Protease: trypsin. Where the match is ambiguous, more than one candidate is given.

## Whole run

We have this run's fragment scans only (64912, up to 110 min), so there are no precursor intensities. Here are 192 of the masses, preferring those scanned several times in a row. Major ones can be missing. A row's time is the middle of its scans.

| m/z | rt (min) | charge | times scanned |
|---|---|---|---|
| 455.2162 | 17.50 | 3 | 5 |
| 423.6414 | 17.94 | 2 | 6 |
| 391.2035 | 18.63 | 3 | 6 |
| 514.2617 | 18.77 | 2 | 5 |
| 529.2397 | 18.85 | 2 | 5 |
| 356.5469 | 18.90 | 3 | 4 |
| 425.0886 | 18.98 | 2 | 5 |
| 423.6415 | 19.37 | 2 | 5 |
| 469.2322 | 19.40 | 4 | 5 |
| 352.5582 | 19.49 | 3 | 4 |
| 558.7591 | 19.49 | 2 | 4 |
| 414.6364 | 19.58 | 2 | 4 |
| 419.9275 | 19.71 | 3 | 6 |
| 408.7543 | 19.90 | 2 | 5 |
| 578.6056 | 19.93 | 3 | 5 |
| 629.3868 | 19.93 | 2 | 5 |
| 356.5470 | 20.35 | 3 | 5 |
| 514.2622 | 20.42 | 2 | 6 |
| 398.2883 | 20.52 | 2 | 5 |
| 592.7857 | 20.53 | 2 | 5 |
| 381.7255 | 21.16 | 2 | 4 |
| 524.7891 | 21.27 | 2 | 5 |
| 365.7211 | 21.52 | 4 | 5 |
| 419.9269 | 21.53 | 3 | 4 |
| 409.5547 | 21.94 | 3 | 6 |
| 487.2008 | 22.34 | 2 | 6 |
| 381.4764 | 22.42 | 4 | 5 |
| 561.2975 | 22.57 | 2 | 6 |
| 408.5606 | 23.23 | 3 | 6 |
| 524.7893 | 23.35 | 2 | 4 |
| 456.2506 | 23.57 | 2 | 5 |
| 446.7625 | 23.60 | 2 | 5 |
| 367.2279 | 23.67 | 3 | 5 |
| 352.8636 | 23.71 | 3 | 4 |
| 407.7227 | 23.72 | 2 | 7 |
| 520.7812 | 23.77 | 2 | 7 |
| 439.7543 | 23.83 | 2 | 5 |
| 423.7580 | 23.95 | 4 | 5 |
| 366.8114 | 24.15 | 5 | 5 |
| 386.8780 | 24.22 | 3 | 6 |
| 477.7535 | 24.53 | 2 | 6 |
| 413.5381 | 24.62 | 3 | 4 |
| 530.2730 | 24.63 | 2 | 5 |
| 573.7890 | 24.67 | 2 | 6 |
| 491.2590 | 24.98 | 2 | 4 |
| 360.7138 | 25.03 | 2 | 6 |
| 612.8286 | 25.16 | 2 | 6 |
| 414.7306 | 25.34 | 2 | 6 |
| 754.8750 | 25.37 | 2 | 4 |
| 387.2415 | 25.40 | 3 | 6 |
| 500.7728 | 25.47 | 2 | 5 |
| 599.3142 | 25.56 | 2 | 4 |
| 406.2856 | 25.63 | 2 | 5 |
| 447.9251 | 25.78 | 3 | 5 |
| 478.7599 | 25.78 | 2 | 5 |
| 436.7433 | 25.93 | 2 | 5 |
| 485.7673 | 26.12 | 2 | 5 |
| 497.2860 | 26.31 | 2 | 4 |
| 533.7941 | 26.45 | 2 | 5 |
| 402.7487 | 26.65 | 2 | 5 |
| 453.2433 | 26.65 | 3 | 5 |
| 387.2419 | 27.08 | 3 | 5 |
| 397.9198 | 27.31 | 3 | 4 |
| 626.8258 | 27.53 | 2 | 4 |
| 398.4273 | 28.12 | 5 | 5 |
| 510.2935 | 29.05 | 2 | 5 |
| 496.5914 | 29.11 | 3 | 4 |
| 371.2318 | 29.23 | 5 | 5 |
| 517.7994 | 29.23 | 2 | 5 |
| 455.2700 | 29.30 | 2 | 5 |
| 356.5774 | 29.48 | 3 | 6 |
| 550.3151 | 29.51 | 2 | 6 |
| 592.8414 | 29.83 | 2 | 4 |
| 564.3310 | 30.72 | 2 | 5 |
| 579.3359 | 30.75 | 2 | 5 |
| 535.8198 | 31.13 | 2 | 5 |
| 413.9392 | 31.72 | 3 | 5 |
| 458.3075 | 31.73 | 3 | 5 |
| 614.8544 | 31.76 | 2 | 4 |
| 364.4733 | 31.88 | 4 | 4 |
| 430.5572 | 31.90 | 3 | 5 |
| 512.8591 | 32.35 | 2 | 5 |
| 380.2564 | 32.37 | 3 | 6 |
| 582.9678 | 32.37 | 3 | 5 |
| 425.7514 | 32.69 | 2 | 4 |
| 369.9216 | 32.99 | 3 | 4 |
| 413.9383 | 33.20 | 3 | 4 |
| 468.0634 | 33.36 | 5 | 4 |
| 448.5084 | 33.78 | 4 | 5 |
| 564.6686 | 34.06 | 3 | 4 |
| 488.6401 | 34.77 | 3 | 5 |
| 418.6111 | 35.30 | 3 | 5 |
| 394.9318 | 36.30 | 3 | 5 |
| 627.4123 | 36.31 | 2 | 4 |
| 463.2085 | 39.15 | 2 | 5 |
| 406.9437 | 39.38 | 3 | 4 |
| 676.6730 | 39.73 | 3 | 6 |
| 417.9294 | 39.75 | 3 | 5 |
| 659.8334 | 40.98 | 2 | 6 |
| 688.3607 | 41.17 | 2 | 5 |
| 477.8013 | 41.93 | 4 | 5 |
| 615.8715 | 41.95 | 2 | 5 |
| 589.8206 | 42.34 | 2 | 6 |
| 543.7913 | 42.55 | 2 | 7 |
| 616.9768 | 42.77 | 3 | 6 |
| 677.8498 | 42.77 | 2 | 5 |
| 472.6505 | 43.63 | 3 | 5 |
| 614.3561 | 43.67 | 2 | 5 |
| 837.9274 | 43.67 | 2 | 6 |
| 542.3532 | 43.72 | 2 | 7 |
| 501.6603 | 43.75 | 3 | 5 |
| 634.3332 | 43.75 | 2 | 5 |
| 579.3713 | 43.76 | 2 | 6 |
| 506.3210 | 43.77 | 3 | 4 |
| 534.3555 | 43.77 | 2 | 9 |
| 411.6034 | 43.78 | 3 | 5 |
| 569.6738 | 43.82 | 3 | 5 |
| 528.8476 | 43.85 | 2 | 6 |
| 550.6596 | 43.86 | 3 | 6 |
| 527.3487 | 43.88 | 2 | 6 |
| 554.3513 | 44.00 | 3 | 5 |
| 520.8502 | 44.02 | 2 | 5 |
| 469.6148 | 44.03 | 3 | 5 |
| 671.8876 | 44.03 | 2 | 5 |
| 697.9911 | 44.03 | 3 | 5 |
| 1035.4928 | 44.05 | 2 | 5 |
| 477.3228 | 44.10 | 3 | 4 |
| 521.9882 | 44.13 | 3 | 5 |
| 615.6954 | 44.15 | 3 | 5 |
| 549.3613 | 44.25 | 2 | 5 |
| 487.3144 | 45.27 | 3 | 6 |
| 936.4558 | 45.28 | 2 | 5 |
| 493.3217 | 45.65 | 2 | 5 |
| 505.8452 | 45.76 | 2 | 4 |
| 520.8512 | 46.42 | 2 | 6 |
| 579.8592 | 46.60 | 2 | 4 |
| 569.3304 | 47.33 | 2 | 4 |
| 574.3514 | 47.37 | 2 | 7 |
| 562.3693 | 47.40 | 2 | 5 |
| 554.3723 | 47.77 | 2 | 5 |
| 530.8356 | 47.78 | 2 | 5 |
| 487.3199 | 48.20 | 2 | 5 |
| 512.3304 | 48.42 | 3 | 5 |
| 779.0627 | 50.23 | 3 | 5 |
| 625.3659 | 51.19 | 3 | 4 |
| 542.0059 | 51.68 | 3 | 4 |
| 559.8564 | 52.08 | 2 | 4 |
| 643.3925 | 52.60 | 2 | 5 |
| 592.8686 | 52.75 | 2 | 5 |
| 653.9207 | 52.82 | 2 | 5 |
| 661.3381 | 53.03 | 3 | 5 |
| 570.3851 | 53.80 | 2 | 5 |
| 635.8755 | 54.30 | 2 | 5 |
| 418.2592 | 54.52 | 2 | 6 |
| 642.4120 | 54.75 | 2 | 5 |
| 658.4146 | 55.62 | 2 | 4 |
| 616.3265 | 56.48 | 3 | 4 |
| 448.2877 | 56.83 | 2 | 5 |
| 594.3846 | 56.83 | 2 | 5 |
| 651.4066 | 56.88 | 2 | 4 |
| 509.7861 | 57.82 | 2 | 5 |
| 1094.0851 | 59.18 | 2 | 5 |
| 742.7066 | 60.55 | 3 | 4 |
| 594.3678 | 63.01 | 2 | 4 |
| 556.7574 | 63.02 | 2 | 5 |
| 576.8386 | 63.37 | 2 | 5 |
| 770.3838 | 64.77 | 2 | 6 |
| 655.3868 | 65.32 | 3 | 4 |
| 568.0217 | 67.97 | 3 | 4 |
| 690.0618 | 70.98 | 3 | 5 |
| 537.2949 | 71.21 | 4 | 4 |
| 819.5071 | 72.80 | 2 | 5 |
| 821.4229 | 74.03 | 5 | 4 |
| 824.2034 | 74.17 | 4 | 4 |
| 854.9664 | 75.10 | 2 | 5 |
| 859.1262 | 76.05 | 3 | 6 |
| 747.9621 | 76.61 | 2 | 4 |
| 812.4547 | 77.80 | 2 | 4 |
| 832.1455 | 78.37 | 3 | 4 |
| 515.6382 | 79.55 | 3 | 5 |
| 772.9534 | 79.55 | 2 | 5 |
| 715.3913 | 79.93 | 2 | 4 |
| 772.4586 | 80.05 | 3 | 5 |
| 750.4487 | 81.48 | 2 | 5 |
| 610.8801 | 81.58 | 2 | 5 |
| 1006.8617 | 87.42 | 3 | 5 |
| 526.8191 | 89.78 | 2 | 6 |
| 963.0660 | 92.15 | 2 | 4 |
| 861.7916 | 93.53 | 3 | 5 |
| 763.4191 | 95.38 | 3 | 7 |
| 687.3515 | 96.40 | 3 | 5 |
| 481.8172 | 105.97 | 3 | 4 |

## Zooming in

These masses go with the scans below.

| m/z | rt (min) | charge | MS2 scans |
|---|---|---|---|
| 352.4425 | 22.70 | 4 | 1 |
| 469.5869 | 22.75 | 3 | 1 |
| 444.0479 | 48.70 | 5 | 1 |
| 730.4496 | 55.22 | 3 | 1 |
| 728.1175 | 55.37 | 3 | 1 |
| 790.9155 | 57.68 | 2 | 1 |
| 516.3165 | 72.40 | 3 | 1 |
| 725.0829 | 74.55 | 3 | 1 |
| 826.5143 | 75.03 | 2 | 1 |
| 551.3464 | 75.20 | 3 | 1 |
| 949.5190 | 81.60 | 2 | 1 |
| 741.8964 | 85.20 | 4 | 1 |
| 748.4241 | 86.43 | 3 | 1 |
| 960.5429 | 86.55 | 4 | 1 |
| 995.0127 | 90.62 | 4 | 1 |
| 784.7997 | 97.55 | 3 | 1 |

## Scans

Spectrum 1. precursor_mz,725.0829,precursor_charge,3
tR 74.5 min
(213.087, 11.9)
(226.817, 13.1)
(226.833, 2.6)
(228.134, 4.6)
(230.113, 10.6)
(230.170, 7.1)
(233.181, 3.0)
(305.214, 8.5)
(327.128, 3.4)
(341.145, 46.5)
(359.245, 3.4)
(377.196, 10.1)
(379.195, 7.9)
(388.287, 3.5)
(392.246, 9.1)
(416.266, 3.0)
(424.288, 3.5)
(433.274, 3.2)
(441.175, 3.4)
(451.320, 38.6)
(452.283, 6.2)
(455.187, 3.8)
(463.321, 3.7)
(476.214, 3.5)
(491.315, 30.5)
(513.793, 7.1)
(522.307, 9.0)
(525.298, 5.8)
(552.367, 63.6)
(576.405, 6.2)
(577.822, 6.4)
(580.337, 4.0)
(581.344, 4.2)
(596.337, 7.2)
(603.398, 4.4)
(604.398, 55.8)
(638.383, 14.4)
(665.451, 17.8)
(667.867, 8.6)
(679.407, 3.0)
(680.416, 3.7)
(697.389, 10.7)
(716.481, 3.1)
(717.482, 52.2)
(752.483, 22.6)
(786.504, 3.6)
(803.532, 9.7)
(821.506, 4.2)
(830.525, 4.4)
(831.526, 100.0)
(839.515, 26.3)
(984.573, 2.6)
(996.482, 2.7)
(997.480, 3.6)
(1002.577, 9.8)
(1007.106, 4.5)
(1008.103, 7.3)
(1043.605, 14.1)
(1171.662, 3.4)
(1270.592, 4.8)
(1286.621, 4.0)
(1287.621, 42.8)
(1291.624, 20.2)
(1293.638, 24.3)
Peaks accounted for:
ion	m/z
y1	451.320
y2	552.367
y3	665.451
y4	752.483
y5	839.515
y6	1002.577
b1	392.246
b2	491.315
b3	604.398
b4	717.482
b5	831.526
b7	1043.605
b8	1171.662
y5-H2O	821.506
y6-H2O	984.573
a2	463.321
a3	576.405
a5	803.532
int. PD	213.087
int. LN	228.134
int. NPD	327.128
int. PDQ	341.145
int. NPDQ	455.187
intact tag	305.214
Call: [+304.2071]-SVILNPDQYSSLTK[+304.2071]
Certainty: very strong, 99%

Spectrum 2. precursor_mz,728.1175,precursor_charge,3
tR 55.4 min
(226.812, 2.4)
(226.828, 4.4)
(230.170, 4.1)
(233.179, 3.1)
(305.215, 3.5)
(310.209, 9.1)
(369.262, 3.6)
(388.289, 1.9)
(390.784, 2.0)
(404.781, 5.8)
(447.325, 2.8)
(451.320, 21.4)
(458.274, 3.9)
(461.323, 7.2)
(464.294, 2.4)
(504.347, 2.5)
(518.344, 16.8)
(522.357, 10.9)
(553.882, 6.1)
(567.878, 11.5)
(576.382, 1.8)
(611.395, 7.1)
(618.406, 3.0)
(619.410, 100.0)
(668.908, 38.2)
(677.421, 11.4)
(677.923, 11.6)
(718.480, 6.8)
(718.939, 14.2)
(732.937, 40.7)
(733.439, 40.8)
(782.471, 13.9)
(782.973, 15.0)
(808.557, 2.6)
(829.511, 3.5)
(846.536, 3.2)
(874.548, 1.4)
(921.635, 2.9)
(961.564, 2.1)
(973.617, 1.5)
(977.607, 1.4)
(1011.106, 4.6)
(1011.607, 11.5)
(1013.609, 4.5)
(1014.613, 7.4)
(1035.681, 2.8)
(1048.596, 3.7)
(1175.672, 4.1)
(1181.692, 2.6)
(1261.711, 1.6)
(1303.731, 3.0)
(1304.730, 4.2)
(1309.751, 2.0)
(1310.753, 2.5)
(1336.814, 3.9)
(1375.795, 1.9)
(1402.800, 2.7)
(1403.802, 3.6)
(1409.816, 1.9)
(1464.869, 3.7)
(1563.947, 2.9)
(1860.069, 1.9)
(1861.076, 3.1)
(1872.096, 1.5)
Peaks accounted for:
ion	m/z
y1	451.320
y2	522.357
y3	619.410
y3++	310.209
y4	718.480
y5	846.536
y6	961.564
y7	1048.596
y9	1261.711
b1++	369.262
b2	808.557
b2++	404.781
b3	921.635
b3++	461.323
b4	1035.681
b4++	518.344
b5++	567.878
b6++	611.395
b7	1336.814
b7++	668.908
b8	1464.869
b8++	732.937
b9	1563.947
b9++	782.471
y2-H2O	504.347
y5-NH3	829.511
intact tag	305.215
b8++ M+1	733.439
b9++ M+1	782.973
Call: [+304.2071]-K[+304.2071]AINVSDQVPAK[+304.2071]
Certainty: very strong, 99%

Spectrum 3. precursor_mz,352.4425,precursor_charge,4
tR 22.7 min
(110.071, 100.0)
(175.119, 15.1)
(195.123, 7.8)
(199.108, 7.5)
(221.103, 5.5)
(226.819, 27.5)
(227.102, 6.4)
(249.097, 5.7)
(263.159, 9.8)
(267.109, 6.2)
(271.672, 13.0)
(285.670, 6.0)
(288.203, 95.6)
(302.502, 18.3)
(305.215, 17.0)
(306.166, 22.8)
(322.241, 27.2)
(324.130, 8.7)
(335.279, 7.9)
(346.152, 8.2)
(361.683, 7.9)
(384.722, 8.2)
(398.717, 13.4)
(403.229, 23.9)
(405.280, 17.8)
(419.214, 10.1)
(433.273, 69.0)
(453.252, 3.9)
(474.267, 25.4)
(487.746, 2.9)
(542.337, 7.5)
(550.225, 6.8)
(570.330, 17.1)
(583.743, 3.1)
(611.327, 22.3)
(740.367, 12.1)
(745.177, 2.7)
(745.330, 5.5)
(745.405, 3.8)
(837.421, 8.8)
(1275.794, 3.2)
Peaks accounted for:
ion	m/z
y1	175.119
y2	288.203
y3	403.229
y4	474.267
y5	611.327
y5++	306.166
y6	740.367
y7	837.421
y7++	419.214
y8++	487.746
b1	433.273
b2	570.330
b2++	285.670
b4++	398.717
y6-H2O++	361.683
a1	405.280
a2	542.337
int. PE-CO	199.108
int. PE	227.102
int. EH-H2O	249.097
int. EH	267.109
int. HAD	324.130
int. PEHAD	550.225
imm H	110.071
intact tag	305.215
Call: [+304.2071]-QHPEHADLR
Certainty: very strong, 99%

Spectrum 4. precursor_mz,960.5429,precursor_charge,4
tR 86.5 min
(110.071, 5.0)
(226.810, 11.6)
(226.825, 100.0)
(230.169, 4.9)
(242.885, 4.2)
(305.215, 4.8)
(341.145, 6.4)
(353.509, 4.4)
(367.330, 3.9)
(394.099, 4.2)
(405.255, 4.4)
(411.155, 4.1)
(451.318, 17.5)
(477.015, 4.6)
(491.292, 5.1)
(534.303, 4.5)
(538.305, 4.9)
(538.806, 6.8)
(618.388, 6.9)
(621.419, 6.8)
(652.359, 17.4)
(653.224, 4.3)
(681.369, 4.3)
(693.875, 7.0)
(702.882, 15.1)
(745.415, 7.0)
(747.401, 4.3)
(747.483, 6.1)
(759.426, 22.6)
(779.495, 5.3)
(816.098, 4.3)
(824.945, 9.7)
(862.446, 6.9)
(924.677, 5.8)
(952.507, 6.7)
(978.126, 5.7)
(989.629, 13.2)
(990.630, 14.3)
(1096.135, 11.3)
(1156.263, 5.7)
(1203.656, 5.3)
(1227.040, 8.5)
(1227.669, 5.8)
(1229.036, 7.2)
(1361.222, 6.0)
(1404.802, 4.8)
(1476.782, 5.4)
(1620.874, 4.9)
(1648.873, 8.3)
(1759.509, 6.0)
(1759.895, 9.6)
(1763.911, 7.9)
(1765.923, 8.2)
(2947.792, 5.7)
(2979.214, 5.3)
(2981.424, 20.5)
Peaks accounted for:
ion	m/z
y1	451.318
y3	621.419
y5	779.495
y7	989.629
y15++	1096.135
b7++	538.305
b9++	652.359
b10++	702.882
b11++	759.426
b12	1648.873
b12++	824.945
b10-H2O++	693.875
int. PQD	341.145
int. NAK[+304.2071]	618.388
intact tag	305.215
y7 M+1	990.630
Call: [+304.2071]-ERLSLGDLDTLMPQDMINAK[+304.2071]PISAAVK[+304.2071]
Certainty: strong, 90%

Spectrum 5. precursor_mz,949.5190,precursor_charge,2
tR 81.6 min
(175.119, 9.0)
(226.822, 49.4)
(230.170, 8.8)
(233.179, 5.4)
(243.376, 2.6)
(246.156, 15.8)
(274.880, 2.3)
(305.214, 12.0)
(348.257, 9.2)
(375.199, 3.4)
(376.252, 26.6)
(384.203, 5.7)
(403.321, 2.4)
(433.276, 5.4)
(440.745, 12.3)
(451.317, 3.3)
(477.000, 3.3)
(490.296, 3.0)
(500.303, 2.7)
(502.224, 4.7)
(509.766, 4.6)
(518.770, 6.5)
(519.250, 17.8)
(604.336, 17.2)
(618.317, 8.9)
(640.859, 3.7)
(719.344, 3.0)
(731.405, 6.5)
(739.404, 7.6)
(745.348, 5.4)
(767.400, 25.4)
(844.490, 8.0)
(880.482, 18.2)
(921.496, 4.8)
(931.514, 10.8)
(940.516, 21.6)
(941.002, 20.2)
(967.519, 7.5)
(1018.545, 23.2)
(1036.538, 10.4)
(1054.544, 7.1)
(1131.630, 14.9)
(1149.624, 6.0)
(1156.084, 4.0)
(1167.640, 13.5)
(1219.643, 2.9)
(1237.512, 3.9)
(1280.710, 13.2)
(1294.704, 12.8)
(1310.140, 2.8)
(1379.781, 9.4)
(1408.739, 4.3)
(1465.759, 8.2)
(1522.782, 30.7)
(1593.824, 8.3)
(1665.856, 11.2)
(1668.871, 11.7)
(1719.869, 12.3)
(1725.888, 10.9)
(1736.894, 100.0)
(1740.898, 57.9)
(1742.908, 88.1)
Peaks accounted for:
ion	m/z
y1	175.119
y2	246.156
y3	375.199
y5	519.250
y6	618.317
y7	731.405
y8	844.490
y9	931.514
y10	1018.545
y11	1131.630
y12	1294.704
y13	1408.739
y14	1465.759
y15	1522.782
b1	376.252
b2	433.276
b3	490.296
b4	604.336
b5	767.400
b6	880.482
b7	967.519
b8	1054.544
b9	1167.640
b10	1280.710
b11	1379.781
y5-NH3	502.224
b8-H2O	1036.538
b9-H2O	1149.624
a1	348.257
a5	739.404
prec-H2O++	940.516
prec-NH3++	941.002
intact tag	305.214
Call: [+304.2071]-AGGNYLSSLLVGSEAR
Certainty: very strong, 99%

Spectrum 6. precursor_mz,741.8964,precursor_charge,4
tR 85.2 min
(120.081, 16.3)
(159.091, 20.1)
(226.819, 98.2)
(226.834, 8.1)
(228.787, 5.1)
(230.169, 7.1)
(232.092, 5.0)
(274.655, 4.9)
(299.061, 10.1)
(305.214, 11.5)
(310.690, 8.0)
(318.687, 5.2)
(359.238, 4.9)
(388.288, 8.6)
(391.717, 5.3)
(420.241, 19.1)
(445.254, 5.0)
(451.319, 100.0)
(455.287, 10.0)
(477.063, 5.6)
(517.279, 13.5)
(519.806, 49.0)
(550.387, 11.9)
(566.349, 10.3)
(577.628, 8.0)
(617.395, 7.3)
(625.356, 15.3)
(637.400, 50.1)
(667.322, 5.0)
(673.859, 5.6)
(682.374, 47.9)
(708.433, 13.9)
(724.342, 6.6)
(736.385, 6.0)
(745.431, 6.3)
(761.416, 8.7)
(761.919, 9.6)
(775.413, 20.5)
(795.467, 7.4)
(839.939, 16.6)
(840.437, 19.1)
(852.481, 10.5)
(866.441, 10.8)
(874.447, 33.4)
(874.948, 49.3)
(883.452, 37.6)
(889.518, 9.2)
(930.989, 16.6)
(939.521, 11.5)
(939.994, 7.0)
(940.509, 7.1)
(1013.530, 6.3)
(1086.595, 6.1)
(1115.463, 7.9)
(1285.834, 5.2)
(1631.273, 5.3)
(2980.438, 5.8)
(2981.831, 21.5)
Peaks accounted for:
ion	m/z
y1	451.319
y2	637.400
y3	708.433
y4	795.467
y5	852.481
y6	939.521
y7	1086.595
b1	420.241
b3++	455.287
b4++	519.806
b6++	625.356
b7++	682.374
b8++	775.413
b9++	839.939
b10++	883.452
b11++	939.994
b12++	1013.530
y2-NH3++	310.690
b7-NH3++	673.859
b10-H2O++	874.447
b10-NH3++	874.948
b11-H2O++	930.989
int. SGS	232.092
imm F	120.081
imm W	159.091
intact tag	305.214
b9++ M+1	840.437
Call: [+304.2071]-N[+0.9840]GK[+304.2071]EPNNWESIFSGSAWK[+304.2071]
Certainty: very strong, 99%

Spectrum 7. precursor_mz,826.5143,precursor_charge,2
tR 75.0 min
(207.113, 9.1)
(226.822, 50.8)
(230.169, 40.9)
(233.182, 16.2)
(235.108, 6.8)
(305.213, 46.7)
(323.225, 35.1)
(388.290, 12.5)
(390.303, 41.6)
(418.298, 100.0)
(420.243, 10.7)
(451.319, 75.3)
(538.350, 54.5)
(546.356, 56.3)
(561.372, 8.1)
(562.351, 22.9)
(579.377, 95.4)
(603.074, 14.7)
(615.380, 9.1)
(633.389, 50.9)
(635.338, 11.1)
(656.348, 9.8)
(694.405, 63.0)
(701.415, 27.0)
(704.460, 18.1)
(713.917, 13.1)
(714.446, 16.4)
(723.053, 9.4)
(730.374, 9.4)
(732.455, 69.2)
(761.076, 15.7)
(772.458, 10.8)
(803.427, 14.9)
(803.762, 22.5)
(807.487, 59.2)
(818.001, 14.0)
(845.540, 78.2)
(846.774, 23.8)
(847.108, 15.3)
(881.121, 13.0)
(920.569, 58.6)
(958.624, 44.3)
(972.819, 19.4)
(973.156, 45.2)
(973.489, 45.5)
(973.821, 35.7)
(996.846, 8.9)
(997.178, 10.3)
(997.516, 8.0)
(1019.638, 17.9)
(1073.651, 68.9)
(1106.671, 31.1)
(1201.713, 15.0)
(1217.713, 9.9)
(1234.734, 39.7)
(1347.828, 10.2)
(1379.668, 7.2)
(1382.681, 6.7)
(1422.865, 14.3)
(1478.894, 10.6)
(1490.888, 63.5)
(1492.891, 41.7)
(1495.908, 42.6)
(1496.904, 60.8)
Peaks accounted for:
ion	m/z
y1	451.319
y2	579.377
y3	694.405
y4	807.487
y5	920.569
y6	1019.638
y7	1106.671
y8	1234.734
b1	418.298
b2	546.356
b3	633.389
b4	732.455
b5	845.540
b6	958.624
b7	1073.651
b8	1201.713
y2-NH3	562.351
y8-NH3	1217.713
b3-H2O	615.380
b4-H2O	714.446
a1	390.303
a4	704.460
prec-NH3++	818.001
intact tag	305.213
Call: [+304.2071]-IQSVLLDQK[+304.2071]
Certainty: very strong, 99%

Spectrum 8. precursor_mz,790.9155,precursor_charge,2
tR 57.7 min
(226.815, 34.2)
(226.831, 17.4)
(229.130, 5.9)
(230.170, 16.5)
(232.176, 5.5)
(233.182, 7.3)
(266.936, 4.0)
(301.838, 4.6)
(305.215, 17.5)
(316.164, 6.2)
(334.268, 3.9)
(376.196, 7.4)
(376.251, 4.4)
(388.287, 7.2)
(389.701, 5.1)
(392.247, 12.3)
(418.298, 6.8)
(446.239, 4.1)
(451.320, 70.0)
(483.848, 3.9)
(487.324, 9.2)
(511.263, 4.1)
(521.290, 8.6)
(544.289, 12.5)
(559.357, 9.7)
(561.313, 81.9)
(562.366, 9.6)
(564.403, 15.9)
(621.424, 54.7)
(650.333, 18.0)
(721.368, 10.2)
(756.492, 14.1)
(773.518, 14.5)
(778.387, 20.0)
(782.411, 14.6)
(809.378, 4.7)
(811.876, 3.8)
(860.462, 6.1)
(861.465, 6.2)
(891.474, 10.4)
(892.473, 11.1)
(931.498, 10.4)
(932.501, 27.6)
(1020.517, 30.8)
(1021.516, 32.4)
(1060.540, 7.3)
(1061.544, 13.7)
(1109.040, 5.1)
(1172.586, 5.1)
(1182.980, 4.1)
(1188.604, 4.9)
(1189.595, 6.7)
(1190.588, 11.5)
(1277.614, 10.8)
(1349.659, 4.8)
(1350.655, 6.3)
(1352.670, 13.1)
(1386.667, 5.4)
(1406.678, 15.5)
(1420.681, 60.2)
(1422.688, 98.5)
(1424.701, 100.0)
Peaks accounted for:
ion	m/z
y5	561.313
y8	860.462
y9	931.498
y10	1060.540
y11	1189.595
b1	392.247
b2	521.290
b3	650.333
b4	721.368
b5	778.387
b6	891.474
b7	1020.517
b9	1188.604
y2-NH3	229.130
y3-NH3	376.196
y5-NH3	544.289
int. PAF	316.164
intact tag	305.215
y8 M+1	861.465
b6 M+1	892.473
b7 M+1	1021.516
Call: [+304.2071]-SEEAGLEPAFAR
Certainty: very strong, 99%

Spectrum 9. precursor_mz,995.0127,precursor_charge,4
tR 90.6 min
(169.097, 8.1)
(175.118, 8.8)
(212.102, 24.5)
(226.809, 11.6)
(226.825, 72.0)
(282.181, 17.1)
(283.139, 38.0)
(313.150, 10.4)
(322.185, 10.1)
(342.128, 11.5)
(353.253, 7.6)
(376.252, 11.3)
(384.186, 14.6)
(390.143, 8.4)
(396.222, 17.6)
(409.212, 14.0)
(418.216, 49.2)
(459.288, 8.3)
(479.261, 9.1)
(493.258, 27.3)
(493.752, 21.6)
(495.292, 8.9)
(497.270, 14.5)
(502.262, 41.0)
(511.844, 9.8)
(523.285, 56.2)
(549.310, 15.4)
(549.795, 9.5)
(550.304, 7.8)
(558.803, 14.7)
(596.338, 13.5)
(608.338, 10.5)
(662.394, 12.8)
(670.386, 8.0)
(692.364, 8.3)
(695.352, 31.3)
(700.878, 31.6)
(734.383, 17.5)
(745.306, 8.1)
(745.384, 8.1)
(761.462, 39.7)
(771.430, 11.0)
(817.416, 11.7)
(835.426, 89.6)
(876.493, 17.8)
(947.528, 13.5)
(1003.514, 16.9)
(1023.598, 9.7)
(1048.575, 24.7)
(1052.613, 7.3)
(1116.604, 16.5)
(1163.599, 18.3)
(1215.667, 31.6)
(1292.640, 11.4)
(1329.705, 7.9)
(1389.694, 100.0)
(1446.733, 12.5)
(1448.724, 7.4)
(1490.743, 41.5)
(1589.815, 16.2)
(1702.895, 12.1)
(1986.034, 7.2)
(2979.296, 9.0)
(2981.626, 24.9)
Peaks accounted for:
ion	m/z
y1	175.118
y2	322.185
y4	549.310
y5	662.394
y6	761.462
y7	876.493
y8	947.528
y9	1048.575
y10	1163.599
y11	1292.640
y12	1389.694
y12++	695.352
y13	1490.743
y14	1589.815
y15	1702.895
b1	376.252
b2	523.285
b4	734.383
b5	835.426
b7	1003.514
b8	1116.604
b9	1215.667
b10	1329.705
b2-CH4SO	459.288
b5-CH4SO	771.430
b5-H2O	817.416
a2	495.292
int. PA	169.097
int. PN	212.102
int. PAL	282.181
int. PNA	283.139
int. PNT	313.150
int. PED	342.128
int. NTPA	384.186
int. NAGM[+15.9949]	390.143
int. PNAL	396.222
int. PNALVT	596.338
Call: [+304.2071]-AM[+15.9949]PNTPALVNAGM[+15.9949]TSVTPNALVTPEDTADVLNIFR
Certainty: very strong, 99%

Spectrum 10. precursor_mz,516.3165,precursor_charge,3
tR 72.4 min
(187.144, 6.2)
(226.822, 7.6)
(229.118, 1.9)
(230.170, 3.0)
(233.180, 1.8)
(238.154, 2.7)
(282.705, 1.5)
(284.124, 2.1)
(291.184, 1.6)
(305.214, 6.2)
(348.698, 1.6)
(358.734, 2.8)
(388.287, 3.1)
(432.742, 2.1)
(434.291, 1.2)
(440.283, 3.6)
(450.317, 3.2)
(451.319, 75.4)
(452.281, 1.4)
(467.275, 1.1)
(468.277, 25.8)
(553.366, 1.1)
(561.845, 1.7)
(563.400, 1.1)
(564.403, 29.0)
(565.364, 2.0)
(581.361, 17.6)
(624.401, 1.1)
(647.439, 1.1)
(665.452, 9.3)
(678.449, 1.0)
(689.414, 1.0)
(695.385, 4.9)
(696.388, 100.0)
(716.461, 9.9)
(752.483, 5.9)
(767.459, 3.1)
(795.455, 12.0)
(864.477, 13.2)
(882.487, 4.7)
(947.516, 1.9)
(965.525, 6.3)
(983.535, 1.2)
Peaks accounted for:
ion	m/z
y1	451.319
y2	564.403
y2++	282.705
y3	665.452
y4	752.483
b1	468.277
b2	581.361
b3	696.388
b4	795.455
b5	882.487
b6	983.535
y1-NH3	434.291
y3-H2O	647.439
b5-H2O	864.477
b6-H2O	965.525
a1	440.283
a2	553.366
a4	767.459
int. LD	229.118
intact tag	305.214
Call: [+304.2071]-YLDVSTLK[+304.2071]
Certainty: very strong, 99%

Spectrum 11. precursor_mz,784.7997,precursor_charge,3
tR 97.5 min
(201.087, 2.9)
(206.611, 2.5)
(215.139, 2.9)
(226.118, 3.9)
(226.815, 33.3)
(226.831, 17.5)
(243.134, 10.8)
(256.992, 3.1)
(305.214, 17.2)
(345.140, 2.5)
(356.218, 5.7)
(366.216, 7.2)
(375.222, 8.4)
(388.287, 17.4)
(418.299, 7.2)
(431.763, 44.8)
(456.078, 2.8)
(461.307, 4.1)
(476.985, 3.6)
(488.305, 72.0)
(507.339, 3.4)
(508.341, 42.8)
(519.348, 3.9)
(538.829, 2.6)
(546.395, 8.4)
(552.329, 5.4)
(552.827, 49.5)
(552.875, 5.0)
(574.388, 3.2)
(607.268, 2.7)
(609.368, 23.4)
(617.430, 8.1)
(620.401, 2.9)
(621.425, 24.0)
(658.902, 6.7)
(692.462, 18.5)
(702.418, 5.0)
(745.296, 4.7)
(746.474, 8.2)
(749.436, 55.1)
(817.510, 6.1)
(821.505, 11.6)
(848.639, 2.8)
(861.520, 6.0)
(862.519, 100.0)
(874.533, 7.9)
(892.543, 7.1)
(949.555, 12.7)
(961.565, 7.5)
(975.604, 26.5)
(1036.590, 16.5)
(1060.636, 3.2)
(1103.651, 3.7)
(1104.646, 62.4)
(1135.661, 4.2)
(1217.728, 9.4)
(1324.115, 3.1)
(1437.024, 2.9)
Peaks accounted for:
ion	m/z
y2	508.341
y3	621.425
y4	692.462
y5	821.505
y6	892.543
y7	949.555
y8	1036.590
y9	1135.661
b1	418.299
b2	519.348
b4	749.436
b5	862.519
b6	975.604
b7	1104.646
b8	1217.728
y6-H2O	874.533
int. AE	201.087
int. EL-CO	215.139
int. EL	243.134
int. SGAE	345.140
int. ELI	356.218
int. LK[+304.2071]	546.395
int. ALK[+304.2071]	617.430
int. EALK[+304.2071]	746.474
intact tag	305.214
Call: [+304.2071]-ITTELIEIVSGAEALK[+304.2071]G
Certainty: very strong, 99%

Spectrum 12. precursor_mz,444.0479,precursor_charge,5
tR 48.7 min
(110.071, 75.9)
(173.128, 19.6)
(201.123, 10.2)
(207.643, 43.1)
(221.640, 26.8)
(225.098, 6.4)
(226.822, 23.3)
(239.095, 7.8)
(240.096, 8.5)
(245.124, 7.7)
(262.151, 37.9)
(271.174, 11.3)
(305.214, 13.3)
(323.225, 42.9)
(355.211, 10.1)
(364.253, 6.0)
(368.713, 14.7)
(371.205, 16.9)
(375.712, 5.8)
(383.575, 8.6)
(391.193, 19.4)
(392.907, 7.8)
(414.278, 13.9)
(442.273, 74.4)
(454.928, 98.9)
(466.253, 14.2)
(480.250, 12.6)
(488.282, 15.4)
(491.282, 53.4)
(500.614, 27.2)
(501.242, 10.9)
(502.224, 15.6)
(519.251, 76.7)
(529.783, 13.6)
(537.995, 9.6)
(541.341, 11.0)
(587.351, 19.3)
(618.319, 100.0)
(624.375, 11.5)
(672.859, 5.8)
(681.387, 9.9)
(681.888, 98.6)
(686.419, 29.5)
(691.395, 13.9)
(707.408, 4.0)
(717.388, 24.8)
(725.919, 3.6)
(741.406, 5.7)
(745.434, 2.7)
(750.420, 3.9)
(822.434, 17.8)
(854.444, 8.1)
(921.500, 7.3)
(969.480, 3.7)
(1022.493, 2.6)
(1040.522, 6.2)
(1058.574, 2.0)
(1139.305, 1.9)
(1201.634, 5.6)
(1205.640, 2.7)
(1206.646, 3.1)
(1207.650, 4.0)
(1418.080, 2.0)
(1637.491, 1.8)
Peaks accounted for: nothing assigned
Call: unassigned

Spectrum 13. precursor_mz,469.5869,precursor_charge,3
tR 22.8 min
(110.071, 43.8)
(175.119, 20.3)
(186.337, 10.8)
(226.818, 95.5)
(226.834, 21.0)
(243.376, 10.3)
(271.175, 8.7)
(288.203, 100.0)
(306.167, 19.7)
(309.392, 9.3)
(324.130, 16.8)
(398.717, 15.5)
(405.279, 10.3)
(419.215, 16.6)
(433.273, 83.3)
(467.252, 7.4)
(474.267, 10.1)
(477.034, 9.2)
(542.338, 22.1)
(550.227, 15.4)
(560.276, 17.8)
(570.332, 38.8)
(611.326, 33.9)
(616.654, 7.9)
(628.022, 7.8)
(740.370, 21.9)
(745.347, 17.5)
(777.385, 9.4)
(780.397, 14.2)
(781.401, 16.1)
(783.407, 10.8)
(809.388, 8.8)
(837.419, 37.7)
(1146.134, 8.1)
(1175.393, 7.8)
The same neutral mass as scan 3, at another charge and at about the same time. Recurring here: scan 3's y1, y2, y4, y5, y5++, y6, y7 and y7++.
Peaks accounted for:
ion	m/z
y1	175.119
y2	288.203
y4	474.267
y5	611.326
y5++	306.167
y6	740.370
y7	837.419
y7++	419.215
b1	433.273
b2	570.332
b4++	398.717
b5++	467.252
b7++	560.276
y2-NH3	271.175
a1	405.279
a2	542.338
int. HAD	324.130
int. PEHAD	550.227
imm H	110.071
Call: [+304.2071]-QHPEHADLR
Certainty: very strong, 99%

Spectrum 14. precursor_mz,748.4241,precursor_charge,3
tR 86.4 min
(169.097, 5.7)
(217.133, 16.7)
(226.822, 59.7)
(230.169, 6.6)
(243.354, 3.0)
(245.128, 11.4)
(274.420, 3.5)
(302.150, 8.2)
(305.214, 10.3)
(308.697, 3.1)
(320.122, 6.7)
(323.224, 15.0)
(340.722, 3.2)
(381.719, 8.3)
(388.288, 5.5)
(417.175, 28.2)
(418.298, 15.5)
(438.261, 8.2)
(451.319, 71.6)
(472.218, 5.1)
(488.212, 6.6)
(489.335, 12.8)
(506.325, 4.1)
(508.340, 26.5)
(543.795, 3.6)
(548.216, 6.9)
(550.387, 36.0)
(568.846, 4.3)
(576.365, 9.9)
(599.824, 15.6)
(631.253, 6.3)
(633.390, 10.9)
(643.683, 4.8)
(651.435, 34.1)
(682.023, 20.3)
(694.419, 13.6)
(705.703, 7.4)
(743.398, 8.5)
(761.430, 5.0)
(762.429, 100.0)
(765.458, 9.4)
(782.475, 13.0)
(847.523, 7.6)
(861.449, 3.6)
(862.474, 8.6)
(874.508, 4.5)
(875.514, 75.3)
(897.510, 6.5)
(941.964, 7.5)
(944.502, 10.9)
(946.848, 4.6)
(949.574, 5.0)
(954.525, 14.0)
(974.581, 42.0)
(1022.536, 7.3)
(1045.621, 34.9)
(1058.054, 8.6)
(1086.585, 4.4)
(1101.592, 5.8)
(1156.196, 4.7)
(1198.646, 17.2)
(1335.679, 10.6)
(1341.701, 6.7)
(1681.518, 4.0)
Peaks accounted for:
ion	m/z
y1	451.319
y2	550.387
y3	651.435
y4	782.475
y5	897.510
y6	954.525
y7	1101.592
y8	1198.646
y8++	599.824
b1	418.298
b2	489.335
b3	576.365
b4	633.390
b5	762.429
b6	875.514
b7	974.581
b8	1045.621
a6	847.523
int. AP	169.097
int. PF-CO	217.133
int. PF	245.128
int. PFG	302.150
int. FGD	320.122
int. PFGD	417.175
int. PFGDM	548.216
intact tag	305.214
Call: [+304.2071]-LASGELVAPFGDMTVK[+304.2071]
Certainty: very strong, 99%

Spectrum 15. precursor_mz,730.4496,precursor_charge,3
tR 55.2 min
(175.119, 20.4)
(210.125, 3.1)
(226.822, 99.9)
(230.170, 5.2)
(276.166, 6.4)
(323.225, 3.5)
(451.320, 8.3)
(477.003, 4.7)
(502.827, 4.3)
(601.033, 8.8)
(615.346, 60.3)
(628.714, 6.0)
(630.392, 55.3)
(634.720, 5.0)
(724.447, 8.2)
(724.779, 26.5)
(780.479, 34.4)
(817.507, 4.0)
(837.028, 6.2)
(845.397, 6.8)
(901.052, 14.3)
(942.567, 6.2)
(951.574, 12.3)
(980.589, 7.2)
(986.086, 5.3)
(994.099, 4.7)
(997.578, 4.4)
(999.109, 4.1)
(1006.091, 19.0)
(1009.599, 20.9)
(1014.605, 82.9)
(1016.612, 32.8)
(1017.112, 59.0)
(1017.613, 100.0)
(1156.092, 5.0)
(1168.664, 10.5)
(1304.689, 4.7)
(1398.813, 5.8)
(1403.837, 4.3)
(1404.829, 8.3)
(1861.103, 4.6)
Peaks accounted for:
ion	m/z
y1	175.119
y5	630.392
y10	1168.664
b8++	780.479
b9++	837.028
b10++	901.052
b11++	951.574
b3-NH3++	502.827
b11-H2O++	942.567
b12-H2O++	999.109
prec-H2O+++	724.447
prec-NH3+++	724.779
Call: [+304.2071]-K[+304.2071]QRPVNLDLQTIR
Certainty: very strong, 99%

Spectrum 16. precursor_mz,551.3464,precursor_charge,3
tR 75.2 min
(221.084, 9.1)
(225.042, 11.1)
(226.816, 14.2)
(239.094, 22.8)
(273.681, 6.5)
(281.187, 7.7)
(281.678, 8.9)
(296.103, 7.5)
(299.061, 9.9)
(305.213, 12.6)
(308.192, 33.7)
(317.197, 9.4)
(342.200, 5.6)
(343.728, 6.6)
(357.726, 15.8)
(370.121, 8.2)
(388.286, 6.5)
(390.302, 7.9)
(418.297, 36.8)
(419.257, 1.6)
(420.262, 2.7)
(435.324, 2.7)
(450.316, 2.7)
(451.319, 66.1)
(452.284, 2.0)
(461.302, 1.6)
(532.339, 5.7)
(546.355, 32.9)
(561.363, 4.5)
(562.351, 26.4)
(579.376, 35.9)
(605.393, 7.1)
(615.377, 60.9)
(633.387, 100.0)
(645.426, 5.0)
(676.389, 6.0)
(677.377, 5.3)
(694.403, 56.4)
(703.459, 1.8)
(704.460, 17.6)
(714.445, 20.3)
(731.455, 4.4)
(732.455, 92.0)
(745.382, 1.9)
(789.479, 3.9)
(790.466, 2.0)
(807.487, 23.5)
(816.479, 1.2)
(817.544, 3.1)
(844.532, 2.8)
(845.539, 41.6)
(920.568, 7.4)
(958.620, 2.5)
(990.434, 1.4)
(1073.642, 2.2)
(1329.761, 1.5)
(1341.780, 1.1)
Same neutral mass as scan 7, in a different charge state and at about the same time. The peaks in common include scan 7's b5, b6, b7, y1, y2, y3, y4 and y5.
Peaks accounted for:
ion	m/z
y1	451.319
y2	579.376
y3	694.403
y4	807.487
y5	920.568
b1	418.297
b2	546.355
b3	633.387
b4	732.455
b5	845.539
b6	958.620
b7	1073.642
y2-H2O	561.363
y2-NH3	562.351
y2-NH3++	281.678
y3-H2O	676.389
y3-NH3	677.377
y4-H2O	789.479
y4-NH3	790.466
b3-H2O	615.377
b4-H2O	714.445
a1	390.302
a3	605.393
a4	704.460
a5	817.544
int. LLD	342.200
intact tag	305.213
Call: [+304.2071]-IQSVLLDQK[+304.2071]
Certainty: very strong, 99%

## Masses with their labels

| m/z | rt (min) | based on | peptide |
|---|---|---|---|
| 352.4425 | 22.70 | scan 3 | [+304.2071]-QHPEHADLR |
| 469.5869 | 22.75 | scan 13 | [+304.2071]-QHPEHADLR |
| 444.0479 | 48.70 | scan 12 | unassigned |
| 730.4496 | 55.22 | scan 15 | [+304.2071]-K[+304.2071]QRPVNLDLQTIR |
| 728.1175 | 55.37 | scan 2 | [+304.2071]-K[+304.2071]AINVSDQVPAK[+304.2071] |
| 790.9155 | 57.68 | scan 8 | [+304.2071]-SEEAGLEPAFAR |
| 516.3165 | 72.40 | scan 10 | [+304.2071]-YLDVSTLK[+304.2071] |
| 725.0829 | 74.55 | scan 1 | [+304.2071]-SVILNPDQYSSLTK[+304.2071] |
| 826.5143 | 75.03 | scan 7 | [+304.2071]-IQSVLLDQK[+304.2071] |
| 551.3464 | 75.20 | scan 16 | [+304.2071]-IQSVLLDQK[+304.2071] |
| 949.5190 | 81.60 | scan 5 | [+304.2071]-AGGNYLSSLLVGSEAR |
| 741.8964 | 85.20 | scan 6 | [+304.2071]-N[+0.9840]GK[+304.2071]EPNNWESIFSGSAWK[+304.2071] |
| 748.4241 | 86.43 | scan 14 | [+304.2071]-LASGELVAPFGDMTVK[+304.2071] |
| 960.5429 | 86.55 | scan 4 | [+304.2071]-ERLSLGDLDTLMPQDMINAK[+304.2071]PISAAVK[+304.2071] |
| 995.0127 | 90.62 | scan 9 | [+304.2071]-AM[+15.9949]PNTPALVNAGM[+15.9949]TSVTPNALVTPEDTADVLNIFR |
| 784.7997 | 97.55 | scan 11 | [+304.2071]-ITTELIEIVSGAEALK[+304.2071]G |